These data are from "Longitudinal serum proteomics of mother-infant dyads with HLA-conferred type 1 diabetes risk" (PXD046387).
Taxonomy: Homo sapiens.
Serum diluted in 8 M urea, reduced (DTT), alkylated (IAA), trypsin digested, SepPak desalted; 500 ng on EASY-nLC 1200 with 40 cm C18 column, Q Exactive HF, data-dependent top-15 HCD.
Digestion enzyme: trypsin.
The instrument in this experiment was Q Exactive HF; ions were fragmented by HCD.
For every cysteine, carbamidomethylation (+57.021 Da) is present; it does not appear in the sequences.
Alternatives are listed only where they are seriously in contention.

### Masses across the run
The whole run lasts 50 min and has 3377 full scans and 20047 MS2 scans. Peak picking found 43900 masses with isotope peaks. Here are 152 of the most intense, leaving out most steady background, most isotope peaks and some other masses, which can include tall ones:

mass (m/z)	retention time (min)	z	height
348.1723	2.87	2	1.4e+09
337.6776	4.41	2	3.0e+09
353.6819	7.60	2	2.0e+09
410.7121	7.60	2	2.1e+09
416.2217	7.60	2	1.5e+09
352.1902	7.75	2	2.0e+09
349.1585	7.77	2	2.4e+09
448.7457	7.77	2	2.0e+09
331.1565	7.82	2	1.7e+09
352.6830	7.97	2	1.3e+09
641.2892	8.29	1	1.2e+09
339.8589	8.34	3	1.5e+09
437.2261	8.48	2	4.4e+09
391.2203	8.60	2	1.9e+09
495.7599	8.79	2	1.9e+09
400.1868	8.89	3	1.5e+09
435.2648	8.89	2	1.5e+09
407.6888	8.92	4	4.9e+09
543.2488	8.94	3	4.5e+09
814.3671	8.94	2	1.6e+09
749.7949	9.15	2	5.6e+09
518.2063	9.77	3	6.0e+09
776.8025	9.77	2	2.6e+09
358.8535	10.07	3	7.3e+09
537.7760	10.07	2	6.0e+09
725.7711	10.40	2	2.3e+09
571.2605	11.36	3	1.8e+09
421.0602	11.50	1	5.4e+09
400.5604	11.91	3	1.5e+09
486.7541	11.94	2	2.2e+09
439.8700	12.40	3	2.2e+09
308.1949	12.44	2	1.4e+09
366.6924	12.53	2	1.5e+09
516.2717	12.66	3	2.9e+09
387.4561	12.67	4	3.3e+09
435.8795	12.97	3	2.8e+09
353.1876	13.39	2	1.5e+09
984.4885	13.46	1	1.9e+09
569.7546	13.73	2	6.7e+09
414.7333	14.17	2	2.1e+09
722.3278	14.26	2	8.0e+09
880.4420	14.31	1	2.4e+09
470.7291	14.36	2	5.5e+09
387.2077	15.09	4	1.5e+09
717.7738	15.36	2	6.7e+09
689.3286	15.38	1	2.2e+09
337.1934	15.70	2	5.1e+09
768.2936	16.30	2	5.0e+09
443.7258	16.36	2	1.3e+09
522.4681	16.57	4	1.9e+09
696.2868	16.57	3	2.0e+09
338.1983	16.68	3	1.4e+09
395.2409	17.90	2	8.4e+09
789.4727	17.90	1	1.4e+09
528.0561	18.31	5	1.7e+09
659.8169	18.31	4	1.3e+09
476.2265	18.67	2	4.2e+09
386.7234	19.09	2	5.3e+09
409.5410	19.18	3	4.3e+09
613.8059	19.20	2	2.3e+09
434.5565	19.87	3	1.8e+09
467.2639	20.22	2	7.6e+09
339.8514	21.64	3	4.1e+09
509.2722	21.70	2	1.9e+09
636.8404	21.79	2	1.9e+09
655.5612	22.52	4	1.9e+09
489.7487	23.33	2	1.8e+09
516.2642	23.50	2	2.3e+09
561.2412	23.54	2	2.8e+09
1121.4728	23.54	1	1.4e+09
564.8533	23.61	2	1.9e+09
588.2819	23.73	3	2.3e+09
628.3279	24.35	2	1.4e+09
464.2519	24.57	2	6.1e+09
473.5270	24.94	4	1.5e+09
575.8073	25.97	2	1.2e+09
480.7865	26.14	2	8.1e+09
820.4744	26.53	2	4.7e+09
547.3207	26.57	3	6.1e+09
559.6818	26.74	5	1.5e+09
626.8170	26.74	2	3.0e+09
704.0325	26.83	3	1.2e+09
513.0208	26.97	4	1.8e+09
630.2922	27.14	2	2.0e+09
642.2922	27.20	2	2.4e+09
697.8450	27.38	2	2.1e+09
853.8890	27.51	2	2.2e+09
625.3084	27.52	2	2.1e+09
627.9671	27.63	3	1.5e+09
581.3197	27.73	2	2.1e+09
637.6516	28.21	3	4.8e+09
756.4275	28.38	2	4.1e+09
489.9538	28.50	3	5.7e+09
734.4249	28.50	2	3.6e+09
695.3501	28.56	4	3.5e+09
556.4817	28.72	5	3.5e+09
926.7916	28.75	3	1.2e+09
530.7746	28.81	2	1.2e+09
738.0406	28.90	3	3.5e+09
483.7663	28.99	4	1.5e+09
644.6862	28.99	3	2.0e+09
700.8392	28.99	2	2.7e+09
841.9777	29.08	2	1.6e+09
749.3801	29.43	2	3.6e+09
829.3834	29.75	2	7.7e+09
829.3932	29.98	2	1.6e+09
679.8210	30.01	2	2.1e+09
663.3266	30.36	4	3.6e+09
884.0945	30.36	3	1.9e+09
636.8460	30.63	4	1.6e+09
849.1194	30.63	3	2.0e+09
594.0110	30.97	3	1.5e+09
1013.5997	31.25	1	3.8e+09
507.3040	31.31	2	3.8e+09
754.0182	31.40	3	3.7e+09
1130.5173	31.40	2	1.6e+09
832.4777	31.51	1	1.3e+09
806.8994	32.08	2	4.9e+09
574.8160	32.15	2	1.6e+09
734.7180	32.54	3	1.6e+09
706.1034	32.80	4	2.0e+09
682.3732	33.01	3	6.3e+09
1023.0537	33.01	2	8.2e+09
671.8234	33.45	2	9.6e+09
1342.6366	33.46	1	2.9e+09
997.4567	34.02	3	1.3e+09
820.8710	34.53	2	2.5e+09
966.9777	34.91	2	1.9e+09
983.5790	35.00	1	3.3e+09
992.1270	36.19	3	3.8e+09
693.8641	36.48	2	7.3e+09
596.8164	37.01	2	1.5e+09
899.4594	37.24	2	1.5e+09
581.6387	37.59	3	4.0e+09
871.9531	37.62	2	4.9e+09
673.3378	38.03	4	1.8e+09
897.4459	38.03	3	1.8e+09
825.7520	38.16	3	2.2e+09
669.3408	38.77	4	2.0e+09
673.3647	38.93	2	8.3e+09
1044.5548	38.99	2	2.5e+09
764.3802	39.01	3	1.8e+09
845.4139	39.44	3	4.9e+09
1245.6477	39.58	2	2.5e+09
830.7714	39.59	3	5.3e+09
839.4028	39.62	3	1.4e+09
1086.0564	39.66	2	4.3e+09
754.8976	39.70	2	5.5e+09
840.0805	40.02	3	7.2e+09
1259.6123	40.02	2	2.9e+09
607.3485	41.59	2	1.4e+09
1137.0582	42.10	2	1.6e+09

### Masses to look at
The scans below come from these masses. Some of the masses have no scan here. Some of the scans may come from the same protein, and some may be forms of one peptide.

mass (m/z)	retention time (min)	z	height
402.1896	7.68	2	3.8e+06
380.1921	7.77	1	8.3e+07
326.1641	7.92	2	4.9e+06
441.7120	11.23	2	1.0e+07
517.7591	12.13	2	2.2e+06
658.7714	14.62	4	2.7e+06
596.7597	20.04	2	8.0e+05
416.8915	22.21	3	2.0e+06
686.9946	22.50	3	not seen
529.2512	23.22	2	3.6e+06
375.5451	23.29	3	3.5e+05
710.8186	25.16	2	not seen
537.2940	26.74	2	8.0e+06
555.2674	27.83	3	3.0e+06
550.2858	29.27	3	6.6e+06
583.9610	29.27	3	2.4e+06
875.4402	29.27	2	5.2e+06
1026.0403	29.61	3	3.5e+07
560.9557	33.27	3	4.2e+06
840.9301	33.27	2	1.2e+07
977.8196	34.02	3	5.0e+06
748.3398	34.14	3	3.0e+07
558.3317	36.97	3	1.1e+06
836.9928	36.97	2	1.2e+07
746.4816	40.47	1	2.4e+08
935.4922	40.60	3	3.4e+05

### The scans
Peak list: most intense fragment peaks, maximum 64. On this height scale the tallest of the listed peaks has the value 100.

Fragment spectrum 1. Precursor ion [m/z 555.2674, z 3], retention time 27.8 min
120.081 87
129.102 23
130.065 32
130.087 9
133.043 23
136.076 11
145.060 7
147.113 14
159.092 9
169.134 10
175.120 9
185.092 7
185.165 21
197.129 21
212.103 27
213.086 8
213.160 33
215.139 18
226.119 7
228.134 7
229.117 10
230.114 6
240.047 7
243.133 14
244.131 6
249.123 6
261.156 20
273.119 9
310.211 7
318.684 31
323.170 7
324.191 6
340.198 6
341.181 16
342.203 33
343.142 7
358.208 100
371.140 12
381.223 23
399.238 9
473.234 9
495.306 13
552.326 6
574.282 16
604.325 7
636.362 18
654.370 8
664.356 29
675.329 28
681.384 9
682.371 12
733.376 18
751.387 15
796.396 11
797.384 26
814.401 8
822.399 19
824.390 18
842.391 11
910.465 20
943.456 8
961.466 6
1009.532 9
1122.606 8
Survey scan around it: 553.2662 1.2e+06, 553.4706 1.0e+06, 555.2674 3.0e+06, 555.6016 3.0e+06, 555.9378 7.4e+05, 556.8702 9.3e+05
Possible identities: {"ELRPWCFTTDPNK": "99%"}
Peak labels:
358.208 y3
120.081 imm. F
664.356 b5-H2O
675.329 y6
212.103 internal PN
129.102 y1-H2O
381.223 b3-H2O
133.043 imm. C(cam)
261.156 y2
822.399 y7
824.390 b6-H2O
215.139 a2
341.181 y3-NH3
574.282 y5
147.113 y1
243.133 b2
682.371 b5
842.391 b6
159.092 imm. W
399.238 b3
130.087 y1-NH3
473.234 y4
213.086 internal DP
814.401 a6
654.370 a5
185.092 internal DP-CO
244.131 y2-NH3
340.198 y3-H2O
249.123 internal FT

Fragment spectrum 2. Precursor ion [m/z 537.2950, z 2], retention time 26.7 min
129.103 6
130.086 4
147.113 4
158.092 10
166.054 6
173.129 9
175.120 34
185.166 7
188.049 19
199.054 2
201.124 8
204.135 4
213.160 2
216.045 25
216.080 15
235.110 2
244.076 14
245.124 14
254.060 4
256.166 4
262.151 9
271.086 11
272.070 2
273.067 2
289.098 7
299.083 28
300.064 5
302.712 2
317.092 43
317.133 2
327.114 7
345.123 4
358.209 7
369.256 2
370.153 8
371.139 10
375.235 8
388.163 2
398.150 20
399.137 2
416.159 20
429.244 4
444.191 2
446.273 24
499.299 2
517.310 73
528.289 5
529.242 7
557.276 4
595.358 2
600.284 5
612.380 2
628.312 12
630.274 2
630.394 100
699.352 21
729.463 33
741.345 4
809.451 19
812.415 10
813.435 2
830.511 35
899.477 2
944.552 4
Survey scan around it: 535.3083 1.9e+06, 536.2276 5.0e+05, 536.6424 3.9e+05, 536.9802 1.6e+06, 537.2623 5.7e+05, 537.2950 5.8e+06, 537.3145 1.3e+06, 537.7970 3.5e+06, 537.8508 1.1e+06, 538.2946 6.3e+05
Possible identities: none found

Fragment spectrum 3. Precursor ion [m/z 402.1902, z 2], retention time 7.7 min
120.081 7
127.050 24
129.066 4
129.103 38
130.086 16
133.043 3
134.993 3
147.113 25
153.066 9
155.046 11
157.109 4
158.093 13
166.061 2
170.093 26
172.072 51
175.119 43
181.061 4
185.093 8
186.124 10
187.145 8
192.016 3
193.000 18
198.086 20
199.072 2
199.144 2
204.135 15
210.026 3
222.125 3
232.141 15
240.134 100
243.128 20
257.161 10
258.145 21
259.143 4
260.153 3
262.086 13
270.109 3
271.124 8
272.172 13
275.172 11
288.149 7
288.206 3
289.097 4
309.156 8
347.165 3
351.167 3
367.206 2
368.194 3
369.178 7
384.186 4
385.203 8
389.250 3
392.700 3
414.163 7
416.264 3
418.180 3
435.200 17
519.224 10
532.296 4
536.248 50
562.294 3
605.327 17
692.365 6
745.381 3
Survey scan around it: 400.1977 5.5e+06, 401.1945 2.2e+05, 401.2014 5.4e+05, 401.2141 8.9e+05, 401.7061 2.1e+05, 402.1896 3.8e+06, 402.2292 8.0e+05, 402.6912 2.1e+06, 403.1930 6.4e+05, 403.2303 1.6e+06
Possible identities: {"N(-17.03)GITCQK": "55%", "another sequence or form": "45%"}
Peak labels:
240.134 a3
536.248 y4
129.103 y1-H2O
147.113 y1
127.050 a2
258.145 y2-NH3
435.200 y3
130.086 y1-NH3
155.046 b2
275.172 y2
257.161 y2-H2O
519.224 y4-NH3
369.178 b4
418.180 y3-NH3
133.043 imm. C(cam)
351.167 b4-H2O

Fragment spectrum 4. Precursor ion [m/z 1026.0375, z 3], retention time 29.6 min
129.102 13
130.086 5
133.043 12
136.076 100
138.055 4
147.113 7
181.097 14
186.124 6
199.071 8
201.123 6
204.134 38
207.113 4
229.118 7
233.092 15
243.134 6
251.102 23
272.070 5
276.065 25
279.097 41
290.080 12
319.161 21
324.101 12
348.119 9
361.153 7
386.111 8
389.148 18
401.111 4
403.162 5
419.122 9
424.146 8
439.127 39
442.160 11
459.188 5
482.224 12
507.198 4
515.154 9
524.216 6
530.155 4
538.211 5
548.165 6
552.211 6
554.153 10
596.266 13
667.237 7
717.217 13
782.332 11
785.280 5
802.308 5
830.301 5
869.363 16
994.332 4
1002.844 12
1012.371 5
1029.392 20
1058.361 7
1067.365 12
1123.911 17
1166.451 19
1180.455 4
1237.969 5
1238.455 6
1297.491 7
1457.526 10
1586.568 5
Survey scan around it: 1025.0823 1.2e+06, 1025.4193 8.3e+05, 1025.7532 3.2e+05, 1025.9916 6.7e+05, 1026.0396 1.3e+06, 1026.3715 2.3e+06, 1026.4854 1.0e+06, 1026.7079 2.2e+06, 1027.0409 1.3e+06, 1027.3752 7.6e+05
Possible identities: {"YDYCDILECEEECMHCSGENYDGK": "99%"}
Peak labels:
136.076 imm. Y
279.097 b2
439.127 internal DYC
204.134 y2
276.065 internal CD
251.102 a2
319.161 y3
1029.392 y9
1166.451 y10
389.148 internal CDI
1123.911 y18²⁺
869.363 y8
129.102 y1-H2O
596.266 y5
717.217 b5
290.080 internal EC
133.043 imm. C(cam)
324.101 internal YC
482.224 y4
1002.844 y16²⁺
1067.365 y17²⁺
442.160 b3
782.332 y7
554.153 internal DYCD
1457.526 y12
419.122 internal ECE
424.146 b3-H2O
1297.491 y11
147.113 y1
229.118 internal DI
1058.361 y17-H2O²⁺
201.123 internal DI-CO
243.134 internal LE
548.165 internal ECEE
552.211 internal YCDI
186.124 y2-H2O
272.070 internal EC-H2O
403.162 internal LEC
1586.568 y13
830.301 b6
785.280 y13-NH3²⁺
130.086 y1-NH3
1012.371 y9-NH3
1237.969 y20²⁺
802.308 a6
1180.455 y19²⁺
994.332 y16-NH3²⁺
401.111 internal ECE-H2O

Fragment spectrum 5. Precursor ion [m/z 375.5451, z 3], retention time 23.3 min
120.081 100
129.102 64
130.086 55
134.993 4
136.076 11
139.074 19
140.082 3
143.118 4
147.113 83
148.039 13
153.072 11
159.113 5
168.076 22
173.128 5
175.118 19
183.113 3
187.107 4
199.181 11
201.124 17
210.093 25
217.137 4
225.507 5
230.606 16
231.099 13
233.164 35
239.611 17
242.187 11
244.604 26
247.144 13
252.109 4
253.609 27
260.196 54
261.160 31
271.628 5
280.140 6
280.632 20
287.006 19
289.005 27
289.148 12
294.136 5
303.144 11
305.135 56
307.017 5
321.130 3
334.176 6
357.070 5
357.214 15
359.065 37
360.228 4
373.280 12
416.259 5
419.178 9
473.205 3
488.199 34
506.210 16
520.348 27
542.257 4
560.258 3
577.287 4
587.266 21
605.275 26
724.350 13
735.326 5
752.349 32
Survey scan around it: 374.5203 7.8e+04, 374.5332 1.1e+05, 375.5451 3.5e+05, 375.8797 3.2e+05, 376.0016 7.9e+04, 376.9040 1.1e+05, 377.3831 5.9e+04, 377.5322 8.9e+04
Possible identities: {"MLSCLFLLK": "95%"}
Peak labels:
120.081 imm. F
147.113 y1
129.102 y1-H2O
130.086 y1-NH3
260.196 y2
752.349 b6
520.348 y4
605.275 b5
587.266 b5-H2O
724.350 a6
373.280 y3
242.187 y2-H2O
217.137 a2
577.287 a5

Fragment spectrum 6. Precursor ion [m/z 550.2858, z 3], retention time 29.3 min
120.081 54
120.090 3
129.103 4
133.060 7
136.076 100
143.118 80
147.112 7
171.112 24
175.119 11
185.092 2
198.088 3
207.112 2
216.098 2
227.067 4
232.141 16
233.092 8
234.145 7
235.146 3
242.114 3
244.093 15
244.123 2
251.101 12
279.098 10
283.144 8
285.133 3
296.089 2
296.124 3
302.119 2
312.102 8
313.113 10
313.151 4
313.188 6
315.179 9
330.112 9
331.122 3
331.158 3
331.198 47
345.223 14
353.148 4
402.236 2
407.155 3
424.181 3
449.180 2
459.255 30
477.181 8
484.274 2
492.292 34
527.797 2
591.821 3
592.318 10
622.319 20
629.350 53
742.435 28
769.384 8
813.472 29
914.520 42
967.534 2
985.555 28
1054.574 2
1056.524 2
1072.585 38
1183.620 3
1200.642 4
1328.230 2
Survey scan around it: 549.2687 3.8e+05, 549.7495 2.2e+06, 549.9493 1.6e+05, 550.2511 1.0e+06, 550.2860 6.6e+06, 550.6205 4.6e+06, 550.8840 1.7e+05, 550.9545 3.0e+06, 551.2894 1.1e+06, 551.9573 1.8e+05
Possible identities: {"AVYDQSATALHFLGR": "99%"}
Peak labels:
136.076 imm. Y
143.118 a2
120.081 imm. F
629.350 y5
914.520 y8
1072.585 y10
492.292 y4
813.472 y7
985.555 y9
742.435 y6
171.112 b2
232.141 y2
244.093 internal DQ
345.223 y3
251.101 internal YD-CO
175.119 y1
279.098 internal YD
592.318 y11-NH3²⁺
313.113 internal DQS-H2O
315.179 y5²⁺
1200.642 y11
591.821 y11-H2O²⁺
331.158 internal SATA
198.088 internal QS-H2O
285.133 internal HF
407.155 internal YDQ
1183.620 y11-NH3
331.122 internal DQS
527.797 y10-H2O²⁺
216.098 internal QS
1054.574 y10-H2O
484.274 y9-H2O²⁺

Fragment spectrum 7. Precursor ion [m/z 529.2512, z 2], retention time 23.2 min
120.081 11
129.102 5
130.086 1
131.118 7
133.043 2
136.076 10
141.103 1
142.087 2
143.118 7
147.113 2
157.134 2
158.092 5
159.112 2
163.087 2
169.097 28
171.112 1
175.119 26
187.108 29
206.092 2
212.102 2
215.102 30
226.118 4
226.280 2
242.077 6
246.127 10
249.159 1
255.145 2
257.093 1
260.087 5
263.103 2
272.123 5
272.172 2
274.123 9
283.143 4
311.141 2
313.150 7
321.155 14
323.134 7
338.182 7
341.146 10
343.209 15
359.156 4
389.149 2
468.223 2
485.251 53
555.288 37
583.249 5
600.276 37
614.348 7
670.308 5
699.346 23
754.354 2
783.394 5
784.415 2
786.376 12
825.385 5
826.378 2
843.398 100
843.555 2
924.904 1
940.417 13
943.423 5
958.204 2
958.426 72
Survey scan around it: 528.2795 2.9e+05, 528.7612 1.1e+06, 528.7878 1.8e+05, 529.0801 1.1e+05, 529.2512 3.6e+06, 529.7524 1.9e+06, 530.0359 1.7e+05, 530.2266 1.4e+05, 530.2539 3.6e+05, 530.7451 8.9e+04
Possible identities: {"VDGSVDFYR": "99%"}
Peak labels:
843.398 y7
958.426 y8
485.251 y3
600.276 y4
215.102 b2
187.108 a2
175.119 y1
699.346 y5
321.155 y2-NH3
940.417 y8-H2O
786.376 y6
120.081 imm. F
136.076 imm. Y
341.146 b4-H2O
338.182 y2
242.077 internal DGS-H2O
158.092 y1-NH3
272.123 b3
825.385 y7-H2O
260.087 internal DGS
583.249 y4-NH3
359.156 b4
283.143 internal FY-CO
826.378 y7-NH3
263.103 internal DF
468.223 y3-NH3
311.141 internal FY

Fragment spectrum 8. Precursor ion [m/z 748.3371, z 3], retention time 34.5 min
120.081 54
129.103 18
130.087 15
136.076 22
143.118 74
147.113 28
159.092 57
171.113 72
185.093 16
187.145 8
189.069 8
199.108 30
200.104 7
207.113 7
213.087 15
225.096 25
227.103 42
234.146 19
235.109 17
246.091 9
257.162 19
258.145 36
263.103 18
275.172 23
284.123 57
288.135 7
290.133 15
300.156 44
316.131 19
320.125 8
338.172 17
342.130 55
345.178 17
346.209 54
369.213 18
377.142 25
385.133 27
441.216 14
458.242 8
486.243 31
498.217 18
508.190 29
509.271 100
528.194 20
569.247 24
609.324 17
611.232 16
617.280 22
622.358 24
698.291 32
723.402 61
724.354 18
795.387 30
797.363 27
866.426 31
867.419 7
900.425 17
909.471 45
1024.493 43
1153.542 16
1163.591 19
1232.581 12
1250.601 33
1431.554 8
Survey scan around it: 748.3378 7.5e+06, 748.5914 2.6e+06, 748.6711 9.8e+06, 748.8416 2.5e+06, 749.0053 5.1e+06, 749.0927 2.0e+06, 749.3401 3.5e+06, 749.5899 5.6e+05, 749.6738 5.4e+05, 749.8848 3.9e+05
Possible identities: {"GLEWMGGFDPEDGETIYAQK": "99%"}
Peak labels:
509.271 y4
143.118 a2
171.113 b2
723.402 y6
159.092 imm. W
342.130 internal DPE
120.081 imm. F
346.209 y3
909.471 y8
300.156 b3
1024.493 y9
227.103 internal PE
258.145 y2-NH3
1250.601 y11
199.108 internal PE-CO
147.113 y1
622.358 y5
275.172 y2
617.280 b5
136.076 imm. Y
528.194 internal PEDGE
257.162 y2-H2O
316.131 internal EW
129.103 y1-H2O
263.103 internal FD
235.109 internal YA
1153.542 y10
185.093 internal DP-CO
213.087 internal DP
130.087 y1-NH3
1232.581 y11-H2O
246.091 internal MGG
320.125 internal GFD
189.069 internal MG
200.104 internal AQ
207.113 internal YA-CO
288.135 internal EW-CO
Likely also present: SHCIAEVENDEM(+15.99)PADLPSLAADFVESK [z=4] - y2 234.146, b4 498.217, y5 609.324, b6 698.291, y6 724.354, y7 795.387, b7 797.363, y8 866.426, y11 1163.591, b12 1431.554

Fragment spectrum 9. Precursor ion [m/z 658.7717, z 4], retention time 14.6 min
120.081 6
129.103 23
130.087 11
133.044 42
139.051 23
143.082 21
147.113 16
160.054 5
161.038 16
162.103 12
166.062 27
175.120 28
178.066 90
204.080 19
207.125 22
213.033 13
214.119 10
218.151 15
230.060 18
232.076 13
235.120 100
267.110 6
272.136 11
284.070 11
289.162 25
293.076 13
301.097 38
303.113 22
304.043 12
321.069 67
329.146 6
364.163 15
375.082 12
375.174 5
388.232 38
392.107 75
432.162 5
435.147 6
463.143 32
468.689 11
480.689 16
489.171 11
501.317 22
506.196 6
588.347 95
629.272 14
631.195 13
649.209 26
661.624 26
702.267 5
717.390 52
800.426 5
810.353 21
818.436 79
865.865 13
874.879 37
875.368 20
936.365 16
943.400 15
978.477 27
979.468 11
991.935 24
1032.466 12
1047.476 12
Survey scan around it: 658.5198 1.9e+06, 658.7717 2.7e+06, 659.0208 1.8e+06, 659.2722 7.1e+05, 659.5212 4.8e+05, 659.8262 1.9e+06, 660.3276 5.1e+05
Possible identities: {"CCSTGCGRTCLGDIEGGRGGDCPK via the M+2 peak": "60%", "another sequence or form": "40%"}
Peak labels:
321.069 b2
133.044 a1
129.103 y1-H2O
147.113 y1
293.076 a2
1032.466 y10
130.087 y1-NH3

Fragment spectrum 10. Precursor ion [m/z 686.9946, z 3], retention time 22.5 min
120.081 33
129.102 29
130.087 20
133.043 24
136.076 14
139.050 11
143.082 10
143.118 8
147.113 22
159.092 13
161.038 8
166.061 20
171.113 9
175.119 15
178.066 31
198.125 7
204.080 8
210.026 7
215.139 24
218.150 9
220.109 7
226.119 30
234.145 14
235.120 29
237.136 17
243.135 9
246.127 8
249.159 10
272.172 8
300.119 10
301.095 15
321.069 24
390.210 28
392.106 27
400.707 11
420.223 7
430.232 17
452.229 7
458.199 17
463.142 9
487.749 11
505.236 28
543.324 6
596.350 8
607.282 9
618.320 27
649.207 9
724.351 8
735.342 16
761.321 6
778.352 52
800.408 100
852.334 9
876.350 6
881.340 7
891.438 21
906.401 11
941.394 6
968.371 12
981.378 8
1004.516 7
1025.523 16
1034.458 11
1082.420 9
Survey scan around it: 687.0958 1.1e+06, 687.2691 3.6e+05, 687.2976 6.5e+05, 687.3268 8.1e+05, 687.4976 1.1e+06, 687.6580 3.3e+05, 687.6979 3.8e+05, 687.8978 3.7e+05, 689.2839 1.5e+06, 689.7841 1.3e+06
Possible identities: {"AGPP(+15.99)GPNGAP(+15.99)GEPQPCLTGPR": "35%", "another sequence or form": "65%"}
Peak labels:
800.408 y7
226.119 b3
133.043 imm. C(cam)
1025.523 y9
735.342 b9
175.119 y1
1034.458 b12
400.707 y7²⁺
300.119 internal P(+15.99)GE
607.282 b7
272.172 y2
198.125 a3
543.324 y5

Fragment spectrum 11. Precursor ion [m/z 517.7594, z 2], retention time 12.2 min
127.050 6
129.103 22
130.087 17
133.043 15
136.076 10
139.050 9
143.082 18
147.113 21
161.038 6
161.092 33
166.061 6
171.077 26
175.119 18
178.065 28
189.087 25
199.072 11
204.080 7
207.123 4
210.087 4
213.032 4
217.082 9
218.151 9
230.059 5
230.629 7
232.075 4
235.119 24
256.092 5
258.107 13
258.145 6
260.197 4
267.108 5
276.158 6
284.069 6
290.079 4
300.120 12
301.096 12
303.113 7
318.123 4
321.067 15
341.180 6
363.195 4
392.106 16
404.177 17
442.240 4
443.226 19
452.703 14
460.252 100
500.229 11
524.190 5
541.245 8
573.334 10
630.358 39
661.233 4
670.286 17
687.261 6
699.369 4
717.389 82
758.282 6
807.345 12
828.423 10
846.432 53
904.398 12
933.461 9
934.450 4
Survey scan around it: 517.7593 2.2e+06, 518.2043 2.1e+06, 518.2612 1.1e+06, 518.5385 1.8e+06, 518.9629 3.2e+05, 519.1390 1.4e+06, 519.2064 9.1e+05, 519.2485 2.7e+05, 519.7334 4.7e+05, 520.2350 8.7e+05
Possible identities: {"TSESGLPSTR": "99%"}
Peak labels:
460.252 y4
717.389 y7
846.432 y8
630.358 y6
161.092 a2
171.077 b2-H2O
189.087 b2
443.226 y4-NH3
175.119 y1
300.120 b3-H2O
199.072 internal SE-H2O
828.423 y8-H2O
573.334 y5
217.082 internal SE
933.461 y9
258.145 internal SGL
363.195 y3
442.240 y4-H2O
Likely also present: CCAAADPHECYAK [z=3] - y1 147.113, y2 218.151, b2 321.067, b3 392.106, y4 541.245, y5 670.286, y6 807.345, y7 904.398

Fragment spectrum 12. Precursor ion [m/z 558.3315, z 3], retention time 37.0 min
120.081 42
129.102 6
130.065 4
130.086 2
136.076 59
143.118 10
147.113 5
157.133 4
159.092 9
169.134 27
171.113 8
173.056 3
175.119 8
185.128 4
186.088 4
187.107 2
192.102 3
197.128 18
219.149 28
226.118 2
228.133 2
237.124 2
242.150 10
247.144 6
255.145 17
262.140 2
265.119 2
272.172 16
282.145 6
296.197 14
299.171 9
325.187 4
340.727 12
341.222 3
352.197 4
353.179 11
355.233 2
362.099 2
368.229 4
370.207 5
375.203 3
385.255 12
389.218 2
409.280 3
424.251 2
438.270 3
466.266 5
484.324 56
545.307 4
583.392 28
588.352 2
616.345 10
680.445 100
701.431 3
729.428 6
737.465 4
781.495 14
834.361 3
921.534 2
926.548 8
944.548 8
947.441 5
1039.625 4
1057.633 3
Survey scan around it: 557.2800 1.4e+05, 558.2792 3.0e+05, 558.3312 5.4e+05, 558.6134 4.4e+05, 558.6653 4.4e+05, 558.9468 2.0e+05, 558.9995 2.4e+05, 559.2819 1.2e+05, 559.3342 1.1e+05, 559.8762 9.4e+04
Possible identities: {"FVQGLALYTPVVLPR": "99%"}
Peak labels:
680.445 y6
136.076 imm. Y
484.324 y4
120.081 imm. F
219.149 a2
583.392 y5
169.134 internal PV-CO
197.128 internal PV
255.145 y2-NH3
272.172 y2
296.197 internal PVV
781.495 y7
340.727 y6²⁺
385.255 y3
242.150 internal GLA
143.118 internal GL-CO
616.345 b6
299.171 internal QGL
171.113 internal GL
926.548 y8-H2O
944.548 y8
175.119 y1
729.428 b7
247.144 b2
370.207 internal QGLA
368.229 y3-NH3
157.133 internal LA-CO
186.088 internal QG
185.128 internal LA
1039.625 y9-H2O
545.307 b5
409.280 internal PVVL
375.203 b3
1057.633 y9
701.431 a7
237.124 internal YT-CO
355.233 internal GLAL
588.352 a6
228.133 internal VQ
265.119 internal YT

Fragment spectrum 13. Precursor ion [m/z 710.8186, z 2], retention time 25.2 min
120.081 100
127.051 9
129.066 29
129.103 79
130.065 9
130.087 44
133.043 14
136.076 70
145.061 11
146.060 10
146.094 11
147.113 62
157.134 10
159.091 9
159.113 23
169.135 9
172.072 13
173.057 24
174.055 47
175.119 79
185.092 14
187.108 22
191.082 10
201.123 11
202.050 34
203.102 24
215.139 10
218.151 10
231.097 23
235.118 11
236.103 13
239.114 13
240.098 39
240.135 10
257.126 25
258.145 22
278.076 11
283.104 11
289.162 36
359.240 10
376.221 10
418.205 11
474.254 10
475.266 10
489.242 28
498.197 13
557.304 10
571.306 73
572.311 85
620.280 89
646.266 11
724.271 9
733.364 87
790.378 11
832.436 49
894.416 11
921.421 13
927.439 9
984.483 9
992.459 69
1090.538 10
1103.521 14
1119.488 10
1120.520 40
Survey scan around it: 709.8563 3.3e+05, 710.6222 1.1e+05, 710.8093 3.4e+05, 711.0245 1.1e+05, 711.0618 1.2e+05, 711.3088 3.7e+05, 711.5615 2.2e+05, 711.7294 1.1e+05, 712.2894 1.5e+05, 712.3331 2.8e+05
Possible identities: {"(+43.01)-EQQCVIMAENR": "90%"}
Peak labels:
620.280 y5
733.364 y6
175.119 y1
992.459 y8
832.436 y7
1120.520 y9
289.162 y2
489.242 y4
173.057 b1
133.043 imm. C(cam)
283.104 b2-H2O
145.061 a1
418.205 y3

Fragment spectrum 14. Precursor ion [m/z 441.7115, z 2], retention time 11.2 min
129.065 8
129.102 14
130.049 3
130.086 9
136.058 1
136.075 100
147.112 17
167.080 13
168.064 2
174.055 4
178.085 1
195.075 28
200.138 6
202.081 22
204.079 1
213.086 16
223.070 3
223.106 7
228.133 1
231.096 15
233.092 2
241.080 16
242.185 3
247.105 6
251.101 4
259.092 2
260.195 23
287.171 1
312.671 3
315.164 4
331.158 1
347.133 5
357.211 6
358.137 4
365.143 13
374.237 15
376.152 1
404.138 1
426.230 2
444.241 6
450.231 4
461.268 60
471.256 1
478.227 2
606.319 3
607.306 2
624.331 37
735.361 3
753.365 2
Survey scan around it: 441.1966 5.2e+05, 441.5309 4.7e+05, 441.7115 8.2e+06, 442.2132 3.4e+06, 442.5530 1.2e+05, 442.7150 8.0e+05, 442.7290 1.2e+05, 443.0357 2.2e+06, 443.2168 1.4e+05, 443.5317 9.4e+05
Possible identities: {"EEYSNLK": "90%"}
Peak labels:
136.075 imm. Y
461.268 y4
624.331 y5
260.195 y2
202.081 internal SN
147.112 y1
241.080 b2-H2O
231.096 a2
374.237 y3
129.102 y1-H2O
365.143 internal YSN
130.086 y1-NH3
223.106 internal YS-CO
444.241 y4-NH3
357.211 y3-NH3
200.138 internal NL-CO
347.133 internal YSN-H2O
315.164 internal SNL
251.101 internal YS
242.185 y2-H2O
606.319 y5-H2O
735.361 y6-H2O
312.671 y5²⁺
478.227 internal YSNL
607.306 y5-NH3
259.092 b2
753.365 y6
233.092 internal YS-H2O
228.133 internal NL
404.138 b3-H2O

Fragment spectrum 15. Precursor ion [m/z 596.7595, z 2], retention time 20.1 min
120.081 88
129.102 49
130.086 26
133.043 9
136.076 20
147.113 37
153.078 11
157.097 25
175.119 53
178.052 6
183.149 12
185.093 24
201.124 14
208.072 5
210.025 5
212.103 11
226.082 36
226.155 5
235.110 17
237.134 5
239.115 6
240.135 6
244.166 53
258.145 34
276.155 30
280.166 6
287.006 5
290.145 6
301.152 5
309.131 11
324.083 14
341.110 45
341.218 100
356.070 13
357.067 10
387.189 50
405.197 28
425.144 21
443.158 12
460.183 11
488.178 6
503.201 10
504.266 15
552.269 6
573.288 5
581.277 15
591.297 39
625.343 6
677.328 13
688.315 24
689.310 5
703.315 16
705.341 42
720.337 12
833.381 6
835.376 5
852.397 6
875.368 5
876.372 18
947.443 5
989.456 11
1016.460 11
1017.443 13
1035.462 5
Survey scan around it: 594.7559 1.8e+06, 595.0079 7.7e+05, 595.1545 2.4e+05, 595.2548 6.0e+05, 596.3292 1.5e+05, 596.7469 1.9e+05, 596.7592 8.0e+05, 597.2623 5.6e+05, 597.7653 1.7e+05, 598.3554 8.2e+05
Possible identities: {"(-17.03)-QNDFNSVEEK": "99%"}
Peak labels:
120.081 imm. F
387.189 y3-H2O
129.102 y1-H2O
341.110 b3
705.341 y6
591.297 y5
147.113 y1
226.082 b2
258.145 y2-H2O
276.155 y2
405.197 y3
130.086 y1-NH3
688.315 y6-NH3
504.266 y4
324.083 b3-NH3
460.183 a4
488.178 b4
573.288 y5-H2O
301.152 internal NSV
835.376 y7-NH3
208.072 b2-H2O

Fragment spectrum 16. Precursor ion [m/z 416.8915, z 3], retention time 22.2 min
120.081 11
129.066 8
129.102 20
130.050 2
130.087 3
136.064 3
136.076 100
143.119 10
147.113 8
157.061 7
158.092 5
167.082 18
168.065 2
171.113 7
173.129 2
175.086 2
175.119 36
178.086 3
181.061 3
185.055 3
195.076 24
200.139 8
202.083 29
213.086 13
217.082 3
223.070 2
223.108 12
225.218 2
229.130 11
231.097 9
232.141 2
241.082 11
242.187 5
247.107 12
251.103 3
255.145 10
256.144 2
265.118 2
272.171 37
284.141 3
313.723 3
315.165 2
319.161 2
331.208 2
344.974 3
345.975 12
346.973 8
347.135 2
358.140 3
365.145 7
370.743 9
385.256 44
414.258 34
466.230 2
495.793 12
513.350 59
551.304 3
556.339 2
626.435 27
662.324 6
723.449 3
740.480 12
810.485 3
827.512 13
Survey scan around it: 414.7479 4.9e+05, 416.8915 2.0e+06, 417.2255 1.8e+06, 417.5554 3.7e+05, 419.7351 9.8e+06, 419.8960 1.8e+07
Against scan 14, the neutral mass is about 366.24 Da heavier. Shifted by that mass, divided by the ion's charge: that scan's y1 to 513.350 (y4 here), y2 to 626.435 (y5 here), y3 to 740.480 (y6 here), y4 to 827.512 (y7 here), y5²⁺ to 495.793 (y8²⁺ here).
Possible identities: {"EEYSNLKLPR": "99%"}
Peak labels:
136.076 imm. Y
513.350 y4
385.256 y3
272.171 y2
175.119 y1
414.258 y7²⁺
202.083 internal SN
626.435 y5
827.512 y7
740.480 y6
223.108 internal YS-CO
495.793 y8²⁺
241.082 b2-H2O
255.145 y2-NH3
370.743 y6²⁺
231.097 a2
365.145 internal YSN
158.092 y1-NH3
242.187 internal LK
723.449 y6-NH3
551.304 y9-H2O²⁺
251.103 internal YS
810.485 y7-NH3
313.723 y5²⁺
315.165 internal SNL
347.135 internal YSN-H2O

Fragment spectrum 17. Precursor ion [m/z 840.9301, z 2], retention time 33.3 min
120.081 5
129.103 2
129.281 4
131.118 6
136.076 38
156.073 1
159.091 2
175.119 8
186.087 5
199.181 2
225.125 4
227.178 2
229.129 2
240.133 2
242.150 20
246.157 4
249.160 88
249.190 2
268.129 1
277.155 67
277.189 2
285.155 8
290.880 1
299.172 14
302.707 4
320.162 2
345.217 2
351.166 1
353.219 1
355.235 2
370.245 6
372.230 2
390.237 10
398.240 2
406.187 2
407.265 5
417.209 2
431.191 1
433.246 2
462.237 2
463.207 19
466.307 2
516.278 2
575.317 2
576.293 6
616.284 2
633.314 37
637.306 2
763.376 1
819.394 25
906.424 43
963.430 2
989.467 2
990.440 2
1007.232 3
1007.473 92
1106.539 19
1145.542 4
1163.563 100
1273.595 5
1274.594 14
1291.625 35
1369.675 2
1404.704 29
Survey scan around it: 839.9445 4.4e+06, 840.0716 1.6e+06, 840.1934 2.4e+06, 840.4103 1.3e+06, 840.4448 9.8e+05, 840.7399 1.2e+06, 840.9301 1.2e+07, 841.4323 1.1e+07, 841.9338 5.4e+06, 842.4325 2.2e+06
Possible identities: {"YILQGVTSWGLGCAR": "99%"}
Peak labels:
1163.563 y11
1007.473 y9
249.160 a2
277.155 b2
906.424 y8
136.076 imm. Y
633.314 y6
1291.625 y12
1404.704 y13
819.394 y7
242.150 internal LQ
463.207 y4
1106.539 y10
299.172 internal LQG
1274.594 y12-NH3
390.237 b3
285.155 internal QGV
175.119 y1
576.293 y5
186.087 internal QG
246.157 y2
199.181 internal IL-CO
575.317 b5
637.306 y12-H2O²⁺
616.284 y6-NH3
398.240 internal LQGV
229.129 y2-NH3
159.091 imm. W
227.178 internal IL
989.467 y9-H2O
990.440 y9-NH3
372.230 b3-H2O
406.187 y3
355.235 internal ILQ

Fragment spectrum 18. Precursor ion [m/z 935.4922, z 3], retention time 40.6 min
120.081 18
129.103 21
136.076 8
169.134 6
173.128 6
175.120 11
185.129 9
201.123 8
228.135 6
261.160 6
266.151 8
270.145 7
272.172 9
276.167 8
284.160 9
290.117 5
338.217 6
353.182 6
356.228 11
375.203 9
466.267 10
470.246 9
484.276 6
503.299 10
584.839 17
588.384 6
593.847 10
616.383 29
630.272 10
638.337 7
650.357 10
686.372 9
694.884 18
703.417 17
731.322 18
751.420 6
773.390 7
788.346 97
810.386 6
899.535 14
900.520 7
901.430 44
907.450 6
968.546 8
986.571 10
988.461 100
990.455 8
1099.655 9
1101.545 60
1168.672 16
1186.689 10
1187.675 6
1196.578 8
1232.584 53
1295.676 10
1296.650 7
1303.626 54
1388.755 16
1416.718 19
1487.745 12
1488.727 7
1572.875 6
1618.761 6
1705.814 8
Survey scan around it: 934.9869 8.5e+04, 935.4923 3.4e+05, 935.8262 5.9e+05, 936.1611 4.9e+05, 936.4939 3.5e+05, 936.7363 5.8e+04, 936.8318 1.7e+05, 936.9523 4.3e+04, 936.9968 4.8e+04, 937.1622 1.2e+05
Possible identities: {"KNIFISPVSISMALAMLSLGTCGHTR": "99%"}
Peak labels:
988.461 y9
788.346 y7
1101.545 y10
1303.626 y12
1232.584 y11
901.430 y8
616.383 b5
1416.718 y13
731.322 y6
694.884 b13²⁺
120.081 imm. F
584.839 b11-H2O²⁺
703.417 b6
1388.755 b13
1168.672 b11-H2O
899.535 b8
1487.745 y14
175.120 y1
356.228 b3
630.272 y5
1186.689 b11
503.299 b4
986.571 b9
593.847 b11²⁺
650.357 b12-H2O²⁺
284.160 internal SPV
470.246 y4
185.129 internal AL
1099.655 b10
686.372 b13-NH3²⁺
375.203 internal NIF
266.151 internal SPV-H2O
201.123 internal IS
276.167 y2
1705.814 y16
968.546 b9-H2O
484.276 internal PVSIS
228.135 internal NI
173.128 internal IS-CO
1572.875 b15
588.384 a5
1618.761 y15
338.217 b3-H2O
751.420 b14²⁺
261.160 internal IF
290.117 internal SMA

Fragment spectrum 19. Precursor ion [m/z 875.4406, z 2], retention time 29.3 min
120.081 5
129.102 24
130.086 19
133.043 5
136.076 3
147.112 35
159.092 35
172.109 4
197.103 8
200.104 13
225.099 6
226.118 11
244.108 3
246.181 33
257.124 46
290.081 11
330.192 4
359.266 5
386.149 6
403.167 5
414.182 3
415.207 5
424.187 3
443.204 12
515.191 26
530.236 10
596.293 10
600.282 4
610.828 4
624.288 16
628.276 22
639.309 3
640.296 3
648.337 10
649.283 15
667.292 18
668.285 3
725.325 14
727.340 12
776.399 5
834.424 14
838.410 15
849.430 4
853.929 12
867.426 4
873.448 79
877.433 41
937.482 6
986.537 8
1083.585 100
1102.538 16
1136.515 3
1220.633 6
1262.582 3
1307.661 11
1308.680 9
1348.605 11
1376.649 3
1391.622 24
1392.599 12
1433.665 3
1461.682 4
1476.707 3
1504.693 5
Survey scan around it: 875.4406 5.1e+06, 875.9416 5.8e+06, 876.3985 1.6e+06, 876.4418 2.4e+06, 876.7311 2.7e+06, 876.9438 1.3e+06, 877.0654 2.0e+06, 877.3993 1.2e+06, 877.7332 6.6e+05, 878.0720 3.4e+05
Possible identities: {"(+43.01)-GVGWSHPLPQCEIVK": "90%"}
Peak labels:
1083.585 y9
873.448 y7
257.124 b3
877.433 b8
147.112 y1
159.092 imm. W
246.181 y2
515.191 internal PQCE
129.102 y1-H2O
1391.622 b12
628.276 internal PQCEI
130.086 y1-NH3
667.292 b6
1102.538 b10
649.283 b6-H2O
725.325 internal PLPQCE
200.104 b2
443.204 b4
727.340 internal PQCEIV
1307.661 y11
226.118 internal PQ
290.081 internal CE
530.236 b5
648.337 y5
986.537 y8
197.103 internal SH-CO
386.149 internal PQC
225.099 internal SH
1220.633 y10
415.207 a4
403.167 internal CEI
1504.693 b13
133.043 imm. C(cam)
776.399 y6
359.266 y3
610.828 y10²⁺
849.430 a8
172.109 a2
1476.707 y12-NH3
1262.582 b11
244.108 internal GW

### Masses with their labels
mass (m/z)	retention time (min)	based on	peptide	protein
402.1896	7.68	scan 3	N(-17.03)GITCQK (uncertain)	PLG, if the peptide is right
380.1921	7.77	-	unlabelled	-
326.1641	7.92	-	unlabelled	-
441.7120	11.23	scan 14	EEYSNLK	ATRN
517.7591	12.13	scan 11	TSESGLPSTR	F11
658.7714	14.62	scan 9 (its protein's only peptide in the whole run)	CCSTGCGRTCLGDIEGGRGGDCPK via the M+2 peak (uncertain)	WFDC3, if the peptide is right (rests on one peptide)
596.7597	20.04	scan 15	(-17.03)-QNDFNSVEEK	C7
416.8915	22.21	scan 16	EEYSNLKLPR	ATRN
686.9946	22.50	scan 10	AGPP(+15.99)GPNGAP(+15.99)GEPQPCLTGPR (only a guess)	FCN2, if the peptide is right
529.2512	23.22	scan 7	VDGSVDFYR	FCN2
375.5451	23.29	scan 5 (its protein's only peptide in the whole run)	MLSCLFLLK	WFDC3 (rests on one peptide)
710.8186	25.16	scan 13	(+43.01)-EQQCVIMAENR	PLG (or a close relative)
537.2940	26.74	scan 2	unlabelled	-
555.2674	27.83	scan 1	ELRPWCFTTDPNK	PLG
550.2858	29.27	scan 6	AVYDQSATALHFLGR	AGT
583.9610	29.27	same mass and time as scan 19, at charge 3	(+43.01)-GVGWSHPLPQCEIVK	C4BPA
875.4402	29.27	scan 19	(+43.01)-GVGWSHPLPQCEIVK	C4BPA
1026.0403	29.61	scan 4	YDYCDILECEEECMHCSGENYDGK	PLG
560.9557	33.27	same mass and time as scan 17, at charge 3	YILQGVTSWGLGCAR	PLG (or a close relative)
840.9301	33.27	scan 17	YILQGVTSWGLGCAR	PLG (or a close relative)
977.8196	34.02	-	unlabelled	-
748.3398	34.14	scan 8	GLEWMGGFDPEDGETIYAQK	IGHV1-24
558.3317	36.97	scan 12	FVQGLALYTPVVLPR	AGT
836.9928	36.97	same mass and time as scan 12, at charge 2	FVQGLALYTPVVLPR	AGT
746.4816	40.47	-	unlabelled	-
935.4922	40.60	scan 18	KNIFISPVSISMALAMLSLGTCGHTR	SERPINA6

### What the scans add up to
- Scans 1, 4, 13 and 17: 4 peptides of Plasminogen (PLG, P00747). These scans cover residues 70-80, 173-196, 240-252 and 772-786 of its 810 residues. 2 of the peptides could also come from a close relative. Scan 3 may belong here too.
- Scans 6 and 12: 2 peptides of Angiotensinogen (AGT, P01019). These scans cover residues 214-228 and 454-468 of its 476 residues.
- Scans 14 and 16: 2 peptides of Attractin (ATRN, O75882). These scans cover residues 332-341 of its 1429 residues.